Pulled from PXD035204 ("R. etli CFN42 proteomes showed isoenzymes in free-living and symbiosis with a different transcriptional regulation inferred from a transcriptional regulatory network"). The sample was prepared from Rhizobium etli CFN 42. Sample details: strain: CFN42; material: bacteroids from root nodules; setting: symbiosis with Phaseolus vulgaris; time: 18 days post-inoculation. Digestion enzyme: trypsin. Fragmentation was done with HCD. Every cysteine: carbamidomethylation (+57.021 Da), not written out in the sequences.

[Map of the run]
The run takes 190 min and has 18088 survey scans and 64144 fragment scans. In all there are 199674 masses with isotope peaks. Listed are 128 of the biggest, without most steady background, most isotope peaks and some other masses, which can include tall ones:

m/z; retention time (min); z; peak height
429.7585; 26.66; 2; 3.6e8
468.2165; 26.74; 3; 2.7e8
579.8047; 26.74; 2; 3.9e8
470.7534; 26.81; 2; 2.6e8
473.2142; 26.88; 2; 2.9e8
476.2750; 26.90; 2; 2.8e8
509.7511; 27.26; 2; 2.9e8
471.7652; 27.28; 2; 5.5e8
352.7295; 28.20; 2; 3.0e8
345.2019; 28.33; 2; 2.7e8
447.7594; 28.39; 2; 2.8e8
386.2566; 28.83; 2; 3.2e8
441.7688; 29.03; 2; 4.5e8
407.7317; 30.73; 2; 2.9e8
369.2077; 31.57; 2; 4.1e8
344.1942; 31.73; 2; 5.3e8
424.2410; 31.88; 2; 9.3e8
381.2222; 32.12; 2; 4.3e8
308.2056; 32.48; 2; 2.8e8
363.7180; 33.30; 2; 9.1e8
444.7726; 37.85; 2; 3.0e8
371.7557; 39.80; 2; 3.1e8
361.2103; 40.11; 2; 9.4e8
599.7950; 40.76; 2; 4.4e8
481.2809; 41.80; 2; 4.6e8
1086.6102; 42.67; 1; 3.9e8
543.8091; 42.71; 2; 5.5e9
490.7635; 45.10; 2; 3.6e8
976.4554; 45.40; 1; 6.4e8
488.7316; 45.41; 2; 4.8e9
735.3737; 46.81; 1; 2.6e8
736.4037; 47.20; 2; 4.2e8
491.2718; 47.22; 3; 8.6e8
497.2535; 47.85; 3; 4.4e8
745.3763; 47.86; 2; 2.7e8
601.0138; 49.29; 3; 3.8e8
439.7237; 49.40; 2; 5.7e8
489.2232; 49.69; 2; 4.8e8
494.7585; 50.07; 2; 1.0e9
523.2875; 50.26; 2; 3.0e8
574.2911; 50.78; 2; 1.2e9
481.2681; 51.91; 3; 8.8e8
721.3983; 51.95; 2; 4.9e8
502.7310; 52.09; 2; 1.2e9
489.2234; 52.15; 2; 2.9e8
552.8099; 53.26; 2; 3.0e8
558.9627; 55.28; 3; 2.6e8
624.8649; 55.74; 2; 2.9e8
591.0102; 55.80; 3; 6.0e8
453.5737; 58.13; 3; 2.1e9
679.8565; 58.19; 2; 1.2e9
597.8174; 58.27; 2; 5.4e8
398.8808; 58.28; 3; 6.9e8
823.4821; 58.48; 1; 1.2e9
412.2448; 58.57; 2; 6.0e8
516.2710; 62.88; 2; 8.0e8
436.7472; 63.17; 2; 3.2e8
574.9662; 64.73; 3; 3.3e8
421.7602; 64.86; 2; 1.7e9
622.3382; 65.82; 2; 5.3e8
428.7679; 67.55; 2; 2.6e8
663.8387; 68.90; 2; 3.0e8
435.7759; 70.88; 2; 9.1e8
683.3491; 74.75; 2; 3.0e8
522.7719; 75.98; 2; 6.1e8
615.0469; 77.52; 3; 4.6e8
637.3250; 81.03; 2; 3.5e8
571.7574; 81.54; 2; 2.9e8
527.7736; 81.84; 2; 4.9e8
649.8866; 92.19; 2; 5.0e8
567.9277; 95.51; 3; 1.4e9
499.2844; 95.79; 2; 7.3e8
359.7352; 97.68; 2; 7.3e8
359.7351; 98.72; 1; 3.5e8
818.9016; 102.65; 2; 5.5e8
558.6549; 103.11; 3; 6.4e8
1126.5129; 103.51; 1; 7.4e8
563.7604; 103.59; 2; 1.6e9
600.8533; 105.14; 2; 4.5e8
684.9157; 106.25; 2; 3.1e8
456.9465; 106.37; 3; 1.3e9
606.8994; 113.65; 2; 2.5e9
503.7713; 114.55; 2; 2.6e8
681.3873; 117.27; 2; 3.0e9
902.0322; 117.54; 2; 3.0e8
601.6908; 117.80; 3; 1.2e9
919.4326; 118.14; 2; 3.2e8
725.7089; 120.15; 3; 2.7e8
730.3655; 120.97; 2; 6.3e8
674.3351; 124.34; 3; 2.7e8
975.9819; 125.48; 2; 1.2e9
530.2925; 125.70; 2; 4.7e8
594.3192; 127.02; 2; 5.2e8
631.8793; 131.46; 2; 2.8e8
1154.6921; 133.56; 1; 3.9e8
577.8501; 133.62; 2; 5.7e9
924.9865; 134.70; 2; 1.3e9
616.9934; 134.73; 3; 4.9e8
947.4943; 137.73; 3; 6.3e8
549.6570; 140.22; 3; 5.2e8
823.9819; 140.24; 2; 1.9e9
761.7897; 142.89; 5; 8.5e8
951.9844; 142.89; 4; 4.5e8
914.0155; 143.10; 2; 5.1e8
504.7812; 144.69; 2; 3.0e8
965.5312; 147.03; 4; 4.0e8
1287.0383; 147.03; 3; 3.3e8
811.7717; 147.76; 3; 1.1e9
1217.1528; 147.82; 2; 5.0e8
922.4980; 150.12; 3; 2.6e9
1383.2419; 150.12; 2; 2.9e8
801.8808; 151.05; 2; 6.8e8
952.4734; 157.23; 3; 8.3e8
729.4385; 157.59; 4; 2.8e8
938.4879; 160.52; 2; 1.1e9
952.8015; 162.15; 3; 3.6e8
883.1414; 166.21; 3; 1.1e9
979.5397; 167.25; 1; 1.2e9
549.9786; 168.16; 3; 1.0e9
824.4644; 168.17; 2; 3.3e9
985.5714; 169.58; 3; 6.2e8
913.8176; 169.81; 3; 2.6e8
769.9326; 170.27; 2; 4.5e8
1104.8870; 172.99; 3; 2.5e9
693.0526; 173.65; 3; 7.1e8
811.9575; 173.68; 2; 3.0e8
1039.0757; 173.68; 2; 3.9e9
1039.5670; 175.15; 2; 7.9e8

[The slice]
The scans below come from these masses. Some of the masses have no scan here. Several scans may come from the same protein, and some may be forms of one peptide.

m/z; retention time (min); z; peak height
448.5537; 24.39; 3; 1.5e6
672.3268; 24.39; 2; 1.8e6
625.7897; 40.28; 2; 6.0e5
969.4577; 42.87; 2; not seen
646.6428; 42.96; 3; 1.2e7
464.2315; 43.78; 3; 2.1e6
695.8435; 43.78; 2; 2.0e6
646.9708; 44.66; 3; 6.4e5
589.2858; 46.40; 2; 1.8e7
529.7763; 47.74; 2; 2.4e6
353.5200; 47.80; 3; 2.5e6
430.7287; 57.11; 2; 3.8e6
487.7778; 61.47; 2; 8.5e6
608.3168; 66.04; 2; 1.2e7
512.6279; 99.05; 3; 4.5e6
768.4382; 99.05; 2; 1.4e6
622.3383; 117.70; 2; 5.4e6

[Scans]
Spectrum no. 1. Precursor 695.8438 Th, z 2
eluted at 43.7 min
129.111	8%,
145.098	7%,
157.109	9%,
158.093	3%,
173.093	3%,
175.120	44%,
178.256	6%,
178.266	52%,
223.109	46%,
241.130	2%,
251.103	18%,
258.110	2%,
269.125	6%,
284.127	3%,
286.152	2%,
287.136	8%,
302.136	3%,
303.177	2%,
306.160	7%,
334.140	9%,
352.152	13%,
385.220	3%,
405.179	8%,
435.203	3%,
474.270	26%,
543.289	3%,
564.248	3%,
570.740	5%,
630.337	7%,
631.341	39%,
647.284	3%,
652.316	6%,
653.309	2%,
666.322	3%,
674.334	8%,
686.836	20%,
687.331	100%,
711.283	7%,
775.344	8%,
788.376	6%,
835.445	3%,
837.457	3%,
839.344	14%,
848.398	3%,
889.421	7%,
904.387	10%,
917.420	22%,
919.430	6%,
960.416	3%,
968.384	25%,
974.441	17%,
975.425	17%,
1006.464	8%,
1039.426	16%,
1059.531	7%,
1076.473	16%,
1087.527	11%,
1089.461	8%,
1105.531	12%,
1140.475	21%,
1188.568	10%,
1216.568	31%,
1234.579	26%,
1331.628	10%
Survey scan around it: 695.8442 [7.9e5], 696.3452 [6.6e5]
Proposed sequence: REVSAMNEGIER
Estimated probability: 0.99
Peaks accounted for: y1-H2O at 157.11 | y1-NH3 at 158.09 | y1 at 175.12 | b2-NH3 at 269.13 | b2 at 286.15 | y2-NH3 at 287.14 | b3 at 385.22 | y4 at 474.27 | b5 at 543.29 | b6 at 674.33 | precursor-H2O++ at 686.84 | precursor-NH3++ at 687.33 | b7 at 788.38 | y7 at 848.40 | a8 at 889.42 | b8 at 917.42 | y8 at 919.43 | b9 at 974.44 | y9 at 1006.46 | a10 at 1059.53 | b10 at 1087.53 | y10 at 1105.53 | a11 at 1188.57 | b11 at 1216.57 | y11 at 1234.58

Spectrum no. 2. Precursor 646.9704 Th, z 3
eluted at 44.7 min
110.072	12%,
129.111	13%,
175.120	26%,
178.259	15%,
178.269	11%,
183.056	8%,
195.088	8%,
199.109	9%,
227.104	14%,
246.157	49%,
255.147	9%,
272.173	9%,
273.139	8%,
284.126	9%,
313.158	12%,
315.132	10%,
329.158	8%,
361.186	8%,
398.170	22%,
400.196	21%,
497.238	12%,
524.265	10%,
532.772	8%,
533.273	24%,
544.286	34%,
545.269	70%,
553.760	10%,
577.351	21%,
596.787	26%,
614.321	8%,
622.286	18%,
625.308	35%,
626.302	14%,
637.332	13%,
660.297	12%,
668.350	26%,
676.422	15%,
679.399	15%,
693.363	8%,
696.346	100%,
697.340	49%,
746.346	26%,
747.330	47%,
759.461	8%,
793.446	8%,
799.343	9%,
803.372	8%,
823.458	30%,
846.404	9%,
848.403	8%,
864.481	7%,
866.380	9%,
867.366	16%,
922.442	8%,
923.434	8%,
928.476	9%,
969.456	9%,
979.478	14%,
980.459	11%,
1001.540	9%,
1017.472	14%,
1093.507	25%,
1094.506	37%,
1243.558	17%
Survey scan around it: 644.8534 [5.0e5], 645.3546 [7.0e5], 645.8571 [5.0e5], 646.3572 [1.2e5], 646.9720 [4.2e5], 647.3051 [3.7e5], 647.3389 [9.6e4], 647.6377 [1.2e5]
Proposed sequence: RGDAPEAPEGNVSDPSNAR
Estimated probability: 0.99
Peaks accounted for: y1 at 175.12 | y2 at 246.16 | int. DAP at 284.13 | b3 at 329.16 | int. PEGN at 398.17 | b4 at 400.20 | int. PEGNV at 497.24 | y5 at 544.29 | y7 at 746.35 | b9 at 923.43

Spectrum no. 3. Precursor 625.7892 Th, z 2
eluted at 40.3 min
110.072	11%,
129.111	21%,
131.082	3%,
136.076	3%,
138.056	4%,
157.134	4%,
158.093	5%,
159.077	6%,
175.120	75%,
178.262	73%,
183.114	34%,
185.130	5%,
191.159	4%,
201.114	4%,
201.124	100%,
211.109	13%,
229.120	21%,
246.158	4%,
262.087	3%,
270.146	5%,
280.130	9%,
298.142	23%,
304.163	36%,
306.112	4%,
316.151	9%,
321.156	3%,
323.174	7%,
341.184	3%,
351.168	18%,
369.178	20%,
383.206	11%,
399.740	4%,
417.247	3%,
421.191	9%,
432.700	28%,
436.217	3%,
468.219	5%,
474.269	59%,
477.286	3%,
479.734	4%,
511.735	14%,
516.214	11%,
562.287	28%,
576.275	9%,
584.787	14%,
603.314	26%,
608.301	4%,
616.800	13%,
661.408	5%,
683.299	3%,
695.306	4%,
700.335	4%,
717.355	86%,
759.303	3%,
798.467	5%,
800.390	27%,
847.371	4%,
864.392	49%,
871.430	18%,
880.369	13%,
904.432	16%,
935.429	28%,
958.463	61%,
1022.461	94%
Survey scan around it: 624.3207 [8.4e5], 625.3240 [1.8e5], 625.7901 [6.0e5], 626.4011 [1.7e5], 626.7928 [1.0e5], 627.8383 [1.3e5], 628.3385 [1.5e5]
Proposed sequence: EVSAM(ox)NEGIER
Estimated probability: 0.99
Peaks accounted for: int. SA-CO at 131.08 | y1-NH3 at 158.09 | int. SA at 159.08 | y1 at 175.12 | a2 at 201.12 | b2-H2O at 211.11 | b2 at 229.12 | int. M(ox)N at 262.09 | b3-H2O at 298.14 | y2 at 304.16 | int. SAM(ox) at 306.11 | b3 at 316.15 | b4-H2O at 369.18 | y3 at 417.25 | y7++ at 432.70 | y8-CH4SO++ at 436.22 | y8++ at 468.22 | y4 at 474.27 | y9-CH4SO++ at 479.73 | y9++ at 511.74 | b5-H2O at 516.21 | y5 at 603.31 | y6-NH3 at 700.34 | y6 at 717.36 | b7-H2O at 759.30 | y7-CH4SO at 800.39 | y7-NH3 at 847.37 | y7 at 864.39 | y8-CH4SO at 871.43 | y8 at 935.43 | y9-CH4SO at 958.46 | y9 at 1022.46

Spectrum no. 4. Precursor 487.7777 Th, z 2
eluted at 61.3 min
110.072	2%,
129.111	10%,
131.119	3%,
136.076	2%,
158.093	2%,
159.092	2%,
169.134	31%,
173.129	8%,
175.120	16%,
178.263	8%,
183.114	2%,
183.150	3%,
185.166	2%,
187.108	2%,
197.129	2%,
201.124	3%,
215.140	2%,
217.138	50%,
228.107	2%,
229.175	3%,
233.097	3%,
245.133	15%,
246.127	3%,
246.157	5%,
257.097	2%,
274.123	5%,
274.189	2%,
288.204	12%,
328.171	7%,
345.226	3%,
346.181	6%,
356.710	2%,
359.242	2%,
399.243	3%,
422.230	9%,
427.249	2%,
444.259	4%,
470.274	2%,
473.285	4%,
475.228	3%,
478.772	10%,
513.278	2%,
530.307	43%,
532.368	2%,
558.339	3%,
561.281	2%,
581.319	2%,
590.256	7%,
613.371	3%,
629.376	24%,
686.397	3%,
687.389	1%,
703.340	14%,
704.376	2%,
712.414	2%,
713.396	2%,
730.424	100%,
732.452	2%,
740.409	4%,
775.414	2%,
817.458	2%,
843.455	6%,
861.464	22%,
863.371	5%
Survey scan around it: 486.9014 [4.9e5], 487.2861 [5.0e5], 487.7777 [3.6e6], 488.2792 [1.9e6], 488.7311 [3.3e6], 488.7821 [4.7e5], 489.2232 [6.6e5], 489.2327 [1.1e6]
Proposed sequence: IMTVGQAVR
Estimated probability: 0.99
Peaks accounted for: y1-NH3 at 158.09 | int. TV-CO at 173.13 | y1 at 175.12 | int. TV-H2O at 183.11 | int. TV at 201.12 | a2 at 217.14 | int. MT at 233.10 | b2 at 245.13 | y2 at 274.19 | b3-H2O at 328.17 | y3 at 345.23 | b3 at 346.18 | y7-H2O++ at 356.71 | y8-H2O++ at 422.23 | y4 at 473.29 | precursor-H2O++ at 478.77 | y5-NH3 at 513.28 | y5 at 530.31 | y6 at 629.38 | y7-H2O at 712.41 | y7-NH3 at 713.40 | y7 at 730.42 | y8-H2O at 843.46 | y8 at 861.46
Probably mixed in: LCIDNDAR/2 at m/z 488.73, with y2 at 246.16 | b2 at 274.12 | y4 at 475.23 | y5 at 590.26 | y6 at 703.34 | y7 at 863.37

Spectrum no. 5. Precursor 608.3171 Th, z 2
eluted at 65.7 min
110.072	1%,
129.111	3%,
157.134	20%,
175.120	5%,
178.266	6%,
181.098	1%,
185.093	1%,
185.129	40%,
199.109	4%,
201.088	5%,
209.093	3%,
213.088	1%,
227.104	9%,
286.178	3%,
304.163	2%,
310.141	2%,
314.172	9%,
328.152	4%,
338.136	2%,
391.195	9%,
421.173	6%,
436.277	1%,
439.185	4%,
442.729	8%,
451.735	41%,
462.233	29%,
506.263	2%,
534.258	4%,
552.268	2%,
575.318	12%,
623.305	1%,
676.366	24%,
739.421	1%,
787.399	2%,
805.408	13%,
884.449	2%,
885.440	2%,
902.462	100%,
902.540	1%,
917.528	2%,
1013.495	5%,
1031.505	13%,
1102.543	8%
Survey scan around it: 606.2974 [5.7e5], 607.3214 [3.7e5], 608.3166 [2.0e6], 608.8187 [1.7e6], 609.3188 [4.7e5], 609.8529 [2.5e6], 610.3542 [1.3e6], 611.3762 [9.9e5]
Proposed sequence: LAEPETIASER
Estimated probability: 0.99
Peaks accounted for: a2 at 157.13 | y1 at 175.12 | b2 at 185.13 | int. EP-CO at 199.11 | int. AE at 201.09 | int. EP-H2O at 209.09 | int. EP at 227.10 | a3 at 286.18 | y2 at 304.16 | int. PET-H2O at 310.14 | b3 at 314.17 | int. PET at 328.15 | y3 at 391.20 | y8-H2O++ at 442.73 | y8++ at 451.74 | y4 at 462.23 | y5 at 575.32 | b6-H2O at 623.31 | y6 at 676.37 | y7-H2O at 787.40 | y7 at 805.41 | y8-H2O at 884.45 | y8-NH3 at 885.44 | y8 at 902.46 | y9-H2O at 1013.50 | y9 at 1031.51 | y10 at 1102.54

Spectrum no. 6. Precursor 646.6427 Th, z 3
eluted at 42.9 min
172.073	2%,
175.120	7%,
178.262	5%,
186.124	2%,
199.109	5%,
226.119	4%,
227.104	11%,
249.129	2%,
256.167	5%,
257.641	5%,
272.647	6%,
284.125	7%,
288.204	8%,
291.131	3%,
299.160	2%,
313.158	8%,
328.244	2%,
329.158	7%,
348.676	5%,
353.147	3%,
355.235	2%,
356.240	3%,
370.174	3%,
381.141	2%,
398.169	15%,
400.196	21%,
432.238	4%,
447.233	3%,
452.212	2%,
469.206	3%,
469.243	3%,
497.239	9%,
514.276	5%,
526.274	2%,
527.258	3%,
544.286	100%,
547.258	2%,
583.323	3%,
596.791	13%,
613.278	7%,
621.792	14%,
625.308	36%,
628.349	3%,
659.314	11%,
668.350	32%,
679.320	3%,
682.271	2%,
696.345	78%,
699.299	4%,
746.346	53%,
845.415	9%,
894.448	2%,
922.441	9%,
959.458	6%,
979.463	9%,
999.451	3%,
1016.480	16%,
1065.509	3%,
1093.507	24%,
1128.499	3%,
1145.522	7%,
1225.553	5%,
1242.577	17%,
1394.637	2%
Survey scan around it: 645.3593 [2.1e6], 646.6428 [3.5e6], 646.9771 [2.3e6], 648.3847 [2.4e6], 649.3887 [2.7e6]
Proposed sequence: RGDAPQAPEGNVSDPSNAR
Estimated probability: 0.99
Peaks accounted for: int. GN at 172.07 | y1 at 175.12 | int. PE-CO at 199.11 | int. PQ at 226.12 | int. PE at 227.10 | b5++ at 249.13 | y5++ at 272.65 | int. DAP at 284.13 | b6++ at 313.16 | b3 at 329.16 | b7++ at 348.68 | int. PSNA at 370.17 | int. PEGN at 398.17 | b4 at 400.20 | y4 at 447.23 | int. PEGNV at 497.24 | y5-H2O at 526.27 | y5-NH3 at 527.26 | y5 at 544.29 | b11++ at 547.26 | b12++ at 596.79 | y12-NH3++ at 613.28 | y12++ at 621.79 | b6 at 625.31 | y6 at 659.31 | a7 at 668.35 | b7-NH3 at 679.32 | b7 at 696.35 | y7 at 746.35 | y8 at 845.42 | a9 at 894.45 | b9 at 922.44 | y9 at 959.46 | b10 at 979.46 | y10-NH3 at 999.45 | y10 at 1016.48 | a11 at 1065.51 | b11 at 1093.51 | y11-NH3 at 1128.50 | y11 at 1145.52 | y12-NH3 at 1225.55 | y12 at 1242.58 | b14 at 1394.64

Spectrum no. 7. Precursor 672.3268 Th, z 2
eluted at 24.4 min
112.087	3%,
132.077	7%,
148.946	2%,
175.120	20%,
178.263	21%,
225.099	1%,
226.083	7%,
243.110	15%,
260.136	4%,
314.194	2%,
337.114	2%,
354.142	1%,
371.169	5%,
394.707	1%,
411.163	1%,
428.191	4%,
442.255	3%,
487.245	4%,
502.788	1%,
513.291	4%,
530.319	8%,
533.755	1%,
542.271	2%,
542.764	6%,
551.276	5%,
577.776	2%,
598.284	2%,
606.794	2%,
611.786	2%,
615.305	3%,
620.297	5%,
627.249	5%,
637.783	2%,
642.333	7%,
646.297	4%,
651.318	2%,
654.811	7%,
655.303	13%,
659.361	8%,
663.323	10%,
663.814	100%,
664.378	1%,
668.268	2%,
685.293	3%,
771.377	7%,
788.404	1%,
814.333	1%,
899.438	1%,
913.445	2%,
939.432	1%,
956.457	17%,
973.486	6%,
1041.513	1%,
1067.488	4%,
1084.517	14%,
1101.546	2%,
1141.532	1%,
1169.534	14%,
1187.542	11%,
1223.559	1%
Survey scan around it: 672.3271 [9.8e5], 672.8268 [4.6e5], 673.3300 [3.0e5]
Proposed sequence: NQQGQEEAQRR
Estimated probability: 0.99
Peaks accounted for: Imm-R-NH3 at 112.09 | y1 at 175.12 | b2-H2O at 225.10 | b2-NH3 at 226.08 | b2 at 243.11 | y2-NH3 at 314.19 | b3-NH3 at 354.14 | b3 at 371.17 | y6++ at 394.71 | b4-NH3 at 411.16 | b4 at 428.19 | y3-NH3 at 442.26 | y8++ at 487.25 | y4-NH3 at 513.29 | y4 at 530.32 | y9-H2O++ at 542.27 | y9-NH3++ at 542.76 | y9++ at 551.28 | y10-NH3++ at 606.79 | y10++ at 615.31 | y5-NH3 at 642.33 | y5 at 659.36 | precursor-H2O++ at 663.32 | precursor-NH3++ at 663.81 | b6-NH3 at 668.27 | b6 at 685.29 | y6-NH3 at 771.38 | y6 at 788.40 | b7 at 814.33 | y7-NH3 at 899.44 | y8-NH3 at 956.46 | y8 at 973.49 | y9-NH3 at 1084.52 | y9 at 1101.55 | a10 at 1141.53 | b10 at 1169.53

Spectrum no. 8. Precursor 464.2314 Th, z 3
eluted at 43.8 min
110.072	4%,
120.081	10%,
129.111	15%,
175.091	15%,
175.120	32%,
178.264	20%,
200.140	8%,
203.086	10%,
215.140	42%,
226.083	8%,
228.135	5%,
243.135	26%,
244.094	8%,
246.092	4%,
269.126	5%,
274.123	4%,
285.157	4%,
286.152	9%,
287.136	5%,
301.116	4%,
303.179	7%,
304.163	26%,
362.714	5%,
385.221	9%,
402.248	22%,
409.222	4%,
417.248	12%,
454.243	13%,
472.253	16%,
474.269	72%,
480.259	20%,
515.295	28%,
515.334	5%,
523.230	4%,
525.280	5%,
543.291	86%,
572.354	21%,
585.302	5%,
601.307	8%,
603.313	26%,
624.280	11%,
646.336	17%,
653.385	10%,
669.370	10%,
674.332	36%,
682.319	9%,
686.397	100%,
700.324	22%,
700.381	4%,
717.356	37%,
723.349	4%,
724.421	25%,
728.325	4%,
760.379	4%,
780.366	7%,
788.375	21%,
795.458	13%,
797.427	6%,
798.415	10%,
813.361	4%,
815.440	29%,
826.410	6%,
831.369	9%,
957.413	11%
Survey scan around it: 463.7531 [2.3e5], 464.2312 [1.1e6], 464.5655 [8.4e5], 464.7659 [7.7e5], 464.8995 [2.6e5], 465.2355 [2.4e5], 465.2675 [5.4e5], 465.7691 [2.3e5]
Same neutral mass as scan 1, at another charge and at about the same time. Shared peaks include that scan's b2, b3, b5, b6, b7, y1 and y4.
Proposed sequence: REVSAMNEGIER
Estimated probability: 0.99
Peaks accounted for: int. AM-CO at 175.09 | y1 at 175.12 | int. AM at 203.09 | int. NE-H2O at 226.08 | int. NE at 244.09 | int. MN at 246.09 | b2-NH3 at 269.13 | b2 at 286.15 | y2-NH3 at 287.14 | int. NEG at 301.12 | y2 at 304.16 | b3 at 385.22 | y3 at 417.25 | b4-H2O at 454.24 | b4 at 472.25 | y4 at 474.27 | a5 at 515.30 | b5-H2O at 525.28 | b5 at 543.29 | y5-H2O at 585.30 | y5 at 603.31 | a6 at 646.34 | b6 at 674.33 | y6-NH3 at 700.32 | y6 at 717.36 | a7 at 760.38 | b7 at 788.38 | y7-NH3 at 831.37 | b9-NH3 at 957.41
Probably mixed in: LENGIVQR/2 at m/z 464.77, with b2 at 243.14 | y2 at 303.18 | y3 at 402.25 | y4 at 515.33 | y5 at 572.35 | y6 at 686.40 | y7 at 815.44

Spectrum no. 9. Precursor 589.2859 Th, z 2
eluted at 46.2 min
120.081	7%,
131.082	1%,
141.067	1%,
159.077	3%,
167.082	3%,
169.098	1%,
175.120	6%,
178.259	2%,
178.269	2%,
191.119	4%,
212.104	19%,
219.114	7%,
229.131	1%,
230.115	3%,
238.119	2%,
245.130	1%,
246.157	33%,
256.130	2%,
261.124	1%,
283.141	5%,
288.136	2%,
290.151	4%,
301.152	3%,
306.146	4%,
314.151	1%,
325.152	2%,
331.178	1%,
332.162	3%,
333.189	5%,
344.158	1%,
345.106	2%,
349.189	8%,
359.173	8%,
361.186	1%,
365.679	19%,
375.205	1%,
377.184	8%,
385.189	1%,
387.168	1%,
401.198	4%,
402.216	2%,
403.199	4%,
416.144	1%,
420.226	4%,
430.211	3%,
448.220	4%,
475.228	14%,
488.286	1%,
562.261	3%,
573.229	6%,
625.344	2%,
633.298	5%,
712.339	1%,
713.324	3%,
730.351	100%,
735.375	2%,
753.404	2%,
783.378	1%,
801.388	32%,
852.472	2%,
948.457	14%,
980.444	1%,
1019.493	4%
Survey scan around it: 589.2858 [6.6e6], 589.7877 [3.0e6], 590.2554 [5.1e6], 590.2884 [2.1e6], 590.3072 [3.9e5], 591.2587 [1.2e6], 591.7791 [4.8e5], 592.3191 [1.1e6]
Proposed sequence: ASAFAPANDASR
Estimated probability: 0.99
Peaks accounted for: Imm-F at 120.08 | a2 at 131.08 | b2-H2O at 141.07 | b2 at 159.08 | int. AP at 169.10 | y1 at 175.12 | int. AF-CO at 191.12 | b3-H2O at 212.10 | int. AF at 219.11 | b3 at 230.12 | int. PAN at 283.14 | int. SAF-H2O at 288.14 | int. AFA at 290.15 | int. SAF at 306.15 | y3 at 333.19 | a4 at 349.19 | b4-H2O at 359.17 | y7++ at 365.68 | b4 at 377.18 | y8++ at 401.20 | a5 at 420.23 | b5-H2O at 430.21 | b5 at 448.22 | y5 at 562.26 | y6 at 633.30 | b8-H2O at 712.34 | b8-NH3 at 713.32 | b8 at 730.35 | y8-H2O at 783.38 | y8 at 801.39 | y9 at 948.46 | y10 at 1019.49

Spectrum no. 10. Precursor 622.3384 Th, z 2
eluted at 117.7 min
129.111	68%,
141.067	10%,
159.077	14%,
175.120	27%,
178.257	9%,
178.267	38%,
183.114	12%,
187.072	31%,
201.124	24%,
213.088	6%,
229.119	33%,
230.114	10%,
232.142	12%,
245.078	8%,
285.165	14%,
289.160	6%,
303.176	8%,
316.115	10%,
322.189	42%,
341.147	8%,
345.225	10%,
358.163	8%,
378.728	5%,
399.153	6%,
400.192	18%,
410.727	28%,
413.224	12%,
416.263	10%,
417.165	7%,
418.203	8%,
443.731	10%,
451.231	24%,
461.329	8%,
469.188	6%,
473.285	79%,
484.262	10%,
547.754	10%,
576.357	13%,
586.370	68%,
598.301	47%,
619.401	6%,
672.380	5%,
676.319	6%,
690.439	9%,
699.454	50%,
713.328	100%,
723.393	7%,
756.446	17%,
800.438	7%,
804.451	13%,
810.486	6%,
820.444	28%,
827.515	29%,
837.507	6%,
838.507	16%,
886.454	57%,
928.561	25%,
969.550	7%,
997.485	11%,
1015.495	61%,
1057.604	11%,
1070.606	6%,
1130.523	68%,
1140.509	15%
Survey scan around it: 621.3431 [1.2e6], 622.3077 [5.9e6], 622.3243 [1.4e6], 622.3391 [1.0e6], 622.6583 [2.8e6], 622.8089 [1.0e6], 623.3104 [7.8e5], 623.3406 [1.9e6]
Proposed sequence: GEETQLLGALGR
Estimated probability: 0.99
Peaks accounted for: a2 at 159.08 | y1 at 175.12 | b2 at 187.07 | y2 at 232.14 | b3 at 316.12 | y3 at 345.23 | b4-H2O at 399.15 | y4 at 416.26 | b4 at 417.17 | y5 at 473.29 | y6 at 586.37 | y7 at 699.45 | y8-NH3 at 810.49 | y8 at 827.52 | y9 at 928.56 | y10 at 1057.60

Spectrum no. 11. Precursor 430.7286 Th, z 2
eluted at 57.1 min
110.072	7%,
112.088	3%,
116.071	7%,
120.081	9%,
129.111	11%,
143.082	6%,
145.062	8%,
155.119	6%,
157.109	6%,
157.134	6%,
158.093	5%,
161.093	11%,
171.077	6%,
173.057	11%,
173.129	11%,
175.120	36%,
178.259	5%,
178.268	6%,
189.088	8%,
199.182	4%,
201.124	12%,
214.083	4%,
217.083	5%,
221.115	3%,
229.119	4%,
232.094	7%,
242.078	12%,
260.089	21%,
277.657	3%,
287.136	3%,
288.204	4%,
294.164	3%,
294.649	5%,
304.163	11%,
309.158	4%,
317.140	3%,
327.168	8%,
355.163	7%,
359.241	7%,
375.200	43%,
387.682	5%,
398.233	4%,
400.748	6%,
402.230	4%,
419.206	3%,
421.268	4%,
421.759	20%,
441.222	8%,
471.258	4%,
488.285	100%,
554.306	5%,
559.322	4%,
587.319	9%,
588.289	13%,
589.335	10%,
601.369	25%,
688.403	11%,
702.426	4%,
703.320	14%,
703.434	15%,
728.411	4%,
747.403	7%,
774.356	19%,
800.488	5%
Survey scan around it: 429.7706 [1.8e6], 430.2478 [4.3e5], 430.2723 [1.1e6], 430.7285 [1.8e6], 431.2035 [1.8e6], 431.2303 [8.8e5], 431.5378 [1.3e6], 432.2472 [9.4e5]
Proposed sequence: DGSILAER
Estimated probability: 0.99
Peaks accounted for: Imm-R-NH3 at 112.09 | a2 at 145.06 | y1-H2O at 157.11 | y1-NH3 at 158.09 | b2 at 173.06 | int. SI-CO at 173.13 | y1 at 175.12 | int. SI at 201.12 | a3 at 232.09 | b3-H2O at 242.08 | b3 at 260.09 | y2-NH3 at 287.14 | y2 at 304.16 | b4-H2O at 355.16 | y3 at 375.20 | y4-NH3 at 471.26 | y4 at 488.29 | y5 at 601.37 | y6 at 688.40

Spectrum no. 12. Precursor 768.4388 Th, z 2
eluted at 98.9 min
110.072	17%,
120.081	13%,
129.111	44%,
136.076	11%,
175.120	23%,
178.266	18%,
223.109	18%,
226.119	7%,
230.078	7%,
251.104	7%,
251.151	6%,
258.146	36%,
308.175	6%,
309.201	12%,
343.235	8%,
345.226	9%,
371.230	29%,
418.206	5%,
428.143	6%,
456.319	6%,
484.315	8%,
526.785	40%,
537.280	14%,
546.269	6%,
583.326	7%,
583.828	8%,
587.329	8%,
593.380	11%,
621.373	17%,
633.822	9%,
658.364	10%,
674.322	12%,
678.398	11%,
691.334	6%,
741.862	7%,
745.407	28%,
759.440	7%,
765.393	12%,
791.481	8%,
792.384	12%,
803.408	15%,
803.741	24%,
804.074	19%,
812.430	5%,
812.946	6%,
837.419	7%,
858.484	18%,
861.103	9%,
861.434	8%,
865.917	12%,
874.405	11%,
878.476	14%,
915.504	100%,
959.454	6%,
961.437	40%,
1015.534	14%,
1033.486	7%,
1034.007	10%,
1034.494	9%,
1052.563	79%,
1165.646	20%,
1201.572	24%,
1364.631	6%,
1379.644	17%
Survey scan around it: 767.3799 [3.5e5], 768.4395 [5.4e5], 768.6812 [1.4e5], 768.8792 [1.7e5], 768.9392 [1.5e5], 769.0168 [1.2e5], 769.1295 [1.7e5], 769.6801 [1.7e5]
Proposed sequence: SGLLLHGISAAAAQAR
Estimated probability: 0.99
Peaks accounted for: Imm-H at 110.07 | y1 at 175.12 | int. LH at 251.15 | b3 at 258.15 | int. LHG at 308.18 | a4 at 343.24 | b4 at 371.23 | a5 at 456.32 | b5 at 484.32 | y11++ at 526.79 | y12++ at 583.33 | y12++ isotope at 583.83 | y6 at 587.33 | a6 at 593.38 | b6 at 621.37 | y7 at 658.36 | b7 at 678.40 | precursor-H2O++ at 759.44 | b8 at 791.48 | y9 at 858.48 | y10 at 915.50 | y11 at 1052.56 | y12 at 1165.65

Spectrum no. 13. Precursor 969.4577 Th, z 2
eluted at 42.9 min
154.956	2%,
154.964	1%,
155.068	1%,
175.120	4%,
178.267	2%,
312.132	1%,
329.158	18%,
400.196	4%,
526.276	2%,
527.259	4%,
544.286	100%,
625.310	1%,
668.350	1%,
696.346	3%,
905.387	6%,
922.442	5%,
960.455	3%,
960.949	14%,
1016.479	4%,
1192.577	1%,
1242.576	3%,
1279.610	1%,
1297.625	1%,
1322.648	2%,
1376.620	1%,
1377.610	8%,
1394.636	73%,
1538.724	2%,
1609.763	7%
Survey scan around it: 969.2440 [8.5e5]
Same neutral mass as scan 6, in a different charge state and at about the same time. Shared peaks include scan 6's b6, b7, b9, b14, y1, y5, y10 and y12.
Proposed sequence: RGDAPQAPEGNVSDPSNAR
Estimated probability: 0.99
Peaks accounted for: y1 at 175.12 | b3-NH3 at 312.13 | b3 at 329.16 | b4 at 400.20 | y5-H2O at 526.28 | y5-NH3 at 527.26 | y5 at 544.29 | b6 at 625.31 | a7 at 668.35 | b7 at 696.35 | b9 at 922.44 | precursor-H2O++ at 960.46 | precursor-NH3++ at 960.95 | y10 at 1016.48 | b12 at 1192.58 | y12 at 1242.58 | b13 at 1279.61 | b14-H2O at 1376.62 | b14-NH3 at 1377.61 | b14 at 1394.64 | y15 at 1538.72 | y16 at 1609.76

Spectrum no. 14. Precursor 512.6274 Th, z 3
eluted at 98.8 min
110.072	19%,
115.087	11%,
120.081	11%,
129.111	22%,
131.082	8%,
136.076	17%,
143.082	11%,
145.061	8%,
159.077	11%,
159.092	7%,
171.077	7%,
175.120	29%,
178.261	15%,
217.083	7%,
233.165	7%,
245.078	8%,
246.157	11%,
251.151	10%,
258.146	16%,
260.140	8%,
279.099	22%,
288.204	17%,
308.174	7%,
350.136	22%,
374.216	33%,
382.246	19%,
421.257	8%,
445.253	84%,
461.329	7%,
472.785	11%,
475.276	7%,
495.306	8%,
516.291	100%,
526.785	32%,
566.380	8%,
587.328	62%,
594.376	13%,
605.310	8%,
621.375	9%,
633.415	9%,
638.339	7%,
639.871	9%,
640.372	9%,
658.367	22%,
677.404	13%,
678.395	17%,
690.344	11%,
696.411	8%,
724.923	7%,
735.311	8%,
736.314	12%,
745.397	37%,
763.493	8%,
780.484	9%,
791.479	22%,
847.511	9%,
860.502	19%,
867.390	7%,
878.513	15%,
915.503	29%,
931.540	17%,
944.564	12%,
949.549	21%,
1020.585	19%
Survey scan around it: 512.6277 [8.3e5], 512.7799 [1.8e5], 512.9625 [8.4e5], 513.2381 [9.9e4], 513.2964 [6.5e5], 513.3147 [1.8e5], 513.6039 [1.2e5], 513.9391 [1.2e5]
The same neutral mass as scan 12, at another charge and at about the same time. Recurring here: scan 12's b6, b7, b8, y1, y6, y7, y10 and y11++.
Proposed sequence: SGLLLHGISAAAAQAR
Estimated probability: 0.99
Peaks accounted for: Imm-H at 110.07 | int. AA-CO at 115.09 | int. SA-CO at 131.08 | int. AA at 143.08 | b2 at 145.06 | int. SA at 159.08 | y1 at 175.12 | y2 at 246.16 | int. LH at 251.15 | b3 at 258.15 | int. LHG at 308.17 | y3 at 374.22 | int. LLHG at 421.26 | y4 at 445.25 | b10++ at 475.28 | y5 at 516.29 | y11++ at 526.79 | y6 at 587.33 | b6 at 621.38 | y13++ at 639.87 | y13++ isotope at 640.37 | y7 at 658.37 | b7 at 678.40 | y14++ at 696.41 | y15++ at 724.92 | y8 at 745.40 | b8 at 791.48 | b9-H2O at 860.50 | b9 at 878.51 | y10 at 915.50 | b10-H2O at 931.54 | b10 at 949.55 | b11 at 1020.59

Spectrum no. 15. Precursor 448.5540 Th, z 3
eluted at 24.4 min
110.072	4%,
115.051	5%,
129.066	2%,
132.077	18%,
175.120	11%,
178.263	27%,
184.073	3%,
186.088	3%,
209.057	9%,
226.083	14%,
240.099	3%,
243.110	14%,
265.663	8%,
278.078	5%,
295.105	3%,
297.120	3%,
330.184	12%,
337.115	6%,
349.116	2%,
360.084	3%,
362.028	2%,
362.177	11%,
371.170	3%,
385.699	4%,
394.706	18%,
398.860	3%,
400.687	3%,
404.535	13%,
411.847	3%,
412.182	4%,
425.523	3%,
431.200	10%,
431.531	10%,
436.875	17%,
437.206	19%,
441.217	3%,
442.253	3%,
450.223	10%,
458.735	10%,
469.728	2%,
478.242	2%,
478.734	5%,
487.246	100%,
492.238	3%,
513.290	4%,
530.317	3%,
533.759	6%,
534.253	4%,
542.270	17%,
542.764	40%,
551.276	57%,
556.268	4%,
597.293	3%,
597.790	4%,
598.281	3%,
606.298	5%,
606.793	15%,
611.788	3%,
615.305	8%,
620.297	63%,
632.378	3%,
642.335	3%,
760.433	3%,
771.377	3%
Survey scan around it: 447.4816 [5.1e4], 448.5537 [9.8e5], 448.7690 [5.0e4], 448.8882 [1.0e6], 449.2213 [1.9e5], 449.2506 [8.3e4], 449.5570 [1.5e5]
Same neutral mass as scan 7, at another charge and at about the same time. Recurring here: scan 7's b2, b3, y1, y4, y6++, y8++, y9++ and y10++.
Proposed sequence: NQQGQEEAQRR
Estimated probability: 0.99
Peaks accounted for: y1 at 175.12 | int. QG at 186.09 | b2-NH3 at 226.08 | b2 at 243.11 | y4++ at 265.66 | y5++ at 330.18 | b3 at 371.17 | y6-H2O++ at 385.70 | y6++ at 394.71 | y3-NH3 at 442.25 | y7-NH3++ at 450.22 | y7++ at 458.74 | y8-H2O++ at 478.24 | y8-NH3++ at 478.73 | y8++ at 487.25 | y4-NH3 at 513.29 | y4 at 530.32 | y9-H2O++ at 542.27 | y9-NH3++ at 542.76 | y9++ at 551.28 | y10-H2O++ at 606.30 | y10-NH3++ at 606.79 | y10++ at 615.31 | y5-NH3 at 642.34 | y6-NH3 at 771.38

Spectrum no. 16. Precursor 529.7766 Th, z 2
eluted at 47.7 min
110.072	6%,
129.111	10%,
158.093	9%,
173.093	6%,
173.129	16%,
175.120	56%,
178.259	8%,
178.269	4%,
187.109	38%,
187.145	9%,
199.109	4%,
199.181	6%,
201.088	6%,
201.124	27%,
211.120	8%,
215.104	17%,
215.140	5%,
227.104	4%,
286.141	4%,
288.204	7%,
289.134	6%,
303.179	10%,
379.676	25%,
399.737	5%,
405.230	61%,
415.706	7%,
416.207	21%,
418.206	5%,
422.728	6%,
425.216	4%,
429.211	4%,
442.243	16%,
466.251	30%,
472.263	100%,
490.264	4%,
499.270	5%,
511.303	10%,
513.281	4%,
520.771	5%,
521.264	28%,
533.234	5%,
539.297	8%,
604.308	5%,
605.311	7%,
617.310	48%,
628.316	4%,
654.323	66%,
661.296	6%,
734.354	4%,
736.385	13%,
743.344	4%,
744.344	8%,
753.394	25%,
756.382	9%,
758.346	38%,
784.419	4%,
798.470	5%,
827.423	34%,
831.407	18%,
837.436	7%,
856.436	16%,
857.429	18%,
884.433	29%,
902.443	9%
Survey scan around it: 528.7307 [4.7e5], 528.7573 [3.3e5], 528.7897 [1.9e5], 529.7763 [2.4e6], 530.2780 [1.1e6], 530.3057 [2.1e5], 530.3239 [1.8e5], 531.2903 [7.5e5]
Proposed sequence: DVARPDVMR
Estimated probability: 0.99
Peaks accounted for: y1-NH3 at 158.09 | y1 at 175.12 | a2 at 187.11 | b2 at 215.10 | b3 at 286.14 | y2-NH3 at 289.13 | y3 at 405.23 | y7++ at 422.73 | b4-NH3 at 425.22 | b4 at 442.24 | y8++ at 472.26 | a5 at 511.30 | precursor-H2O++ at 520.77 | precursor-NH3++ at 521.26 | b5 at 539.30 | y5 at 617.31 | b6 at 654.32 | b7 at 753.39 | y6-NH3 at 756.38 | y7-NH3 at 827.42 | a8 at 856.44 | b8 at 884.43

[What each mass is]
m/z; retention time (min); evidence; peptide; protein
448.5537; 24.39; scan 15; NQQGQEEAQRR; Hypothetical conserved protein (Q2K7R6)
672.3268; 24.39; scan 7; NQQGQEEAQRR; Hypothetical conserved protein (Q2K7R6)
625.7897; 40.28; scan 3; EVSAM(ox)NEGIER; Hypothetical conserved protein (Q2K7R6)
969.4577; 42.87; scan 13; RGDAPQAPEGNVSDPSNAR; Hypothetical conserved protein (Q2K7R6)
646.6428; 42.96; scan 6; RGDAPQAPEGNVSDPSNAR; Hypothetical conserved protein (Q2K7R6)
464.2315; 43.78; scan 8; REVSAMNEGIER; Hypothetical conserved protein (Q2K7R6)
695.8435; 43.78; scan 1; REVSAMNEGIER; Hypothetical conserved protein (Q2K7R6)
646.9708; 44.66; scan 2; RGDAPEAPEGNVSDPSNAR; Hypothetical conserved protein (Q2K7R6) (or a close relative)
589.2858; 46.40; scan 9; ASAFAPANDASR; Hypothetical conserved protein (Q2K7R6)
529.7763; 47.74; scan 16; DVARPDVMR; dgoK
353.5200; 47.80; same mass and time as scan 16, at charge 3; DVARPDVMR; dgoK
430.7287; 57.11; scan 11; DGSILAER; dgoK
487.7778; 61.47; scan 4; IMTVGQAVR; Hypothetical conserved protein (Q2K7R6)
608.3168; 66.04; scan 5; LAEPETIASER; Hypothetical conserved protein (Q2K7R6)
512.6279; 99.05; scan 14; SGLLLHGISAAAAQAR; dgoK
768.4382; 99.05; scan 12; SGLLLHGISAAAAQAR; dgoK
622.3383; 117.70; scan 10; GEETQLLGALGR; dgoK

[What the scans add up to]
- Scans 1, 2, 3, 4, 5, 6, 7, 8, 9, 13 and 15: 8 peptides of Hypothetical conserved protein (RHE_CH02340, Q2K7R6). These scans cover residues 35-64, 77-88 and 189-220 of its 2324 residues. 1 of the peptides could also come from a close relative.
- Scans 10, 11, 12, 14 and 16: 4 peptides of 2-dehydro-3-deoxygalactonokinase protein (dgoK, Q2KBX1). These scans cover residues 24-31, 115-135 and 221-236 of its 305 residues.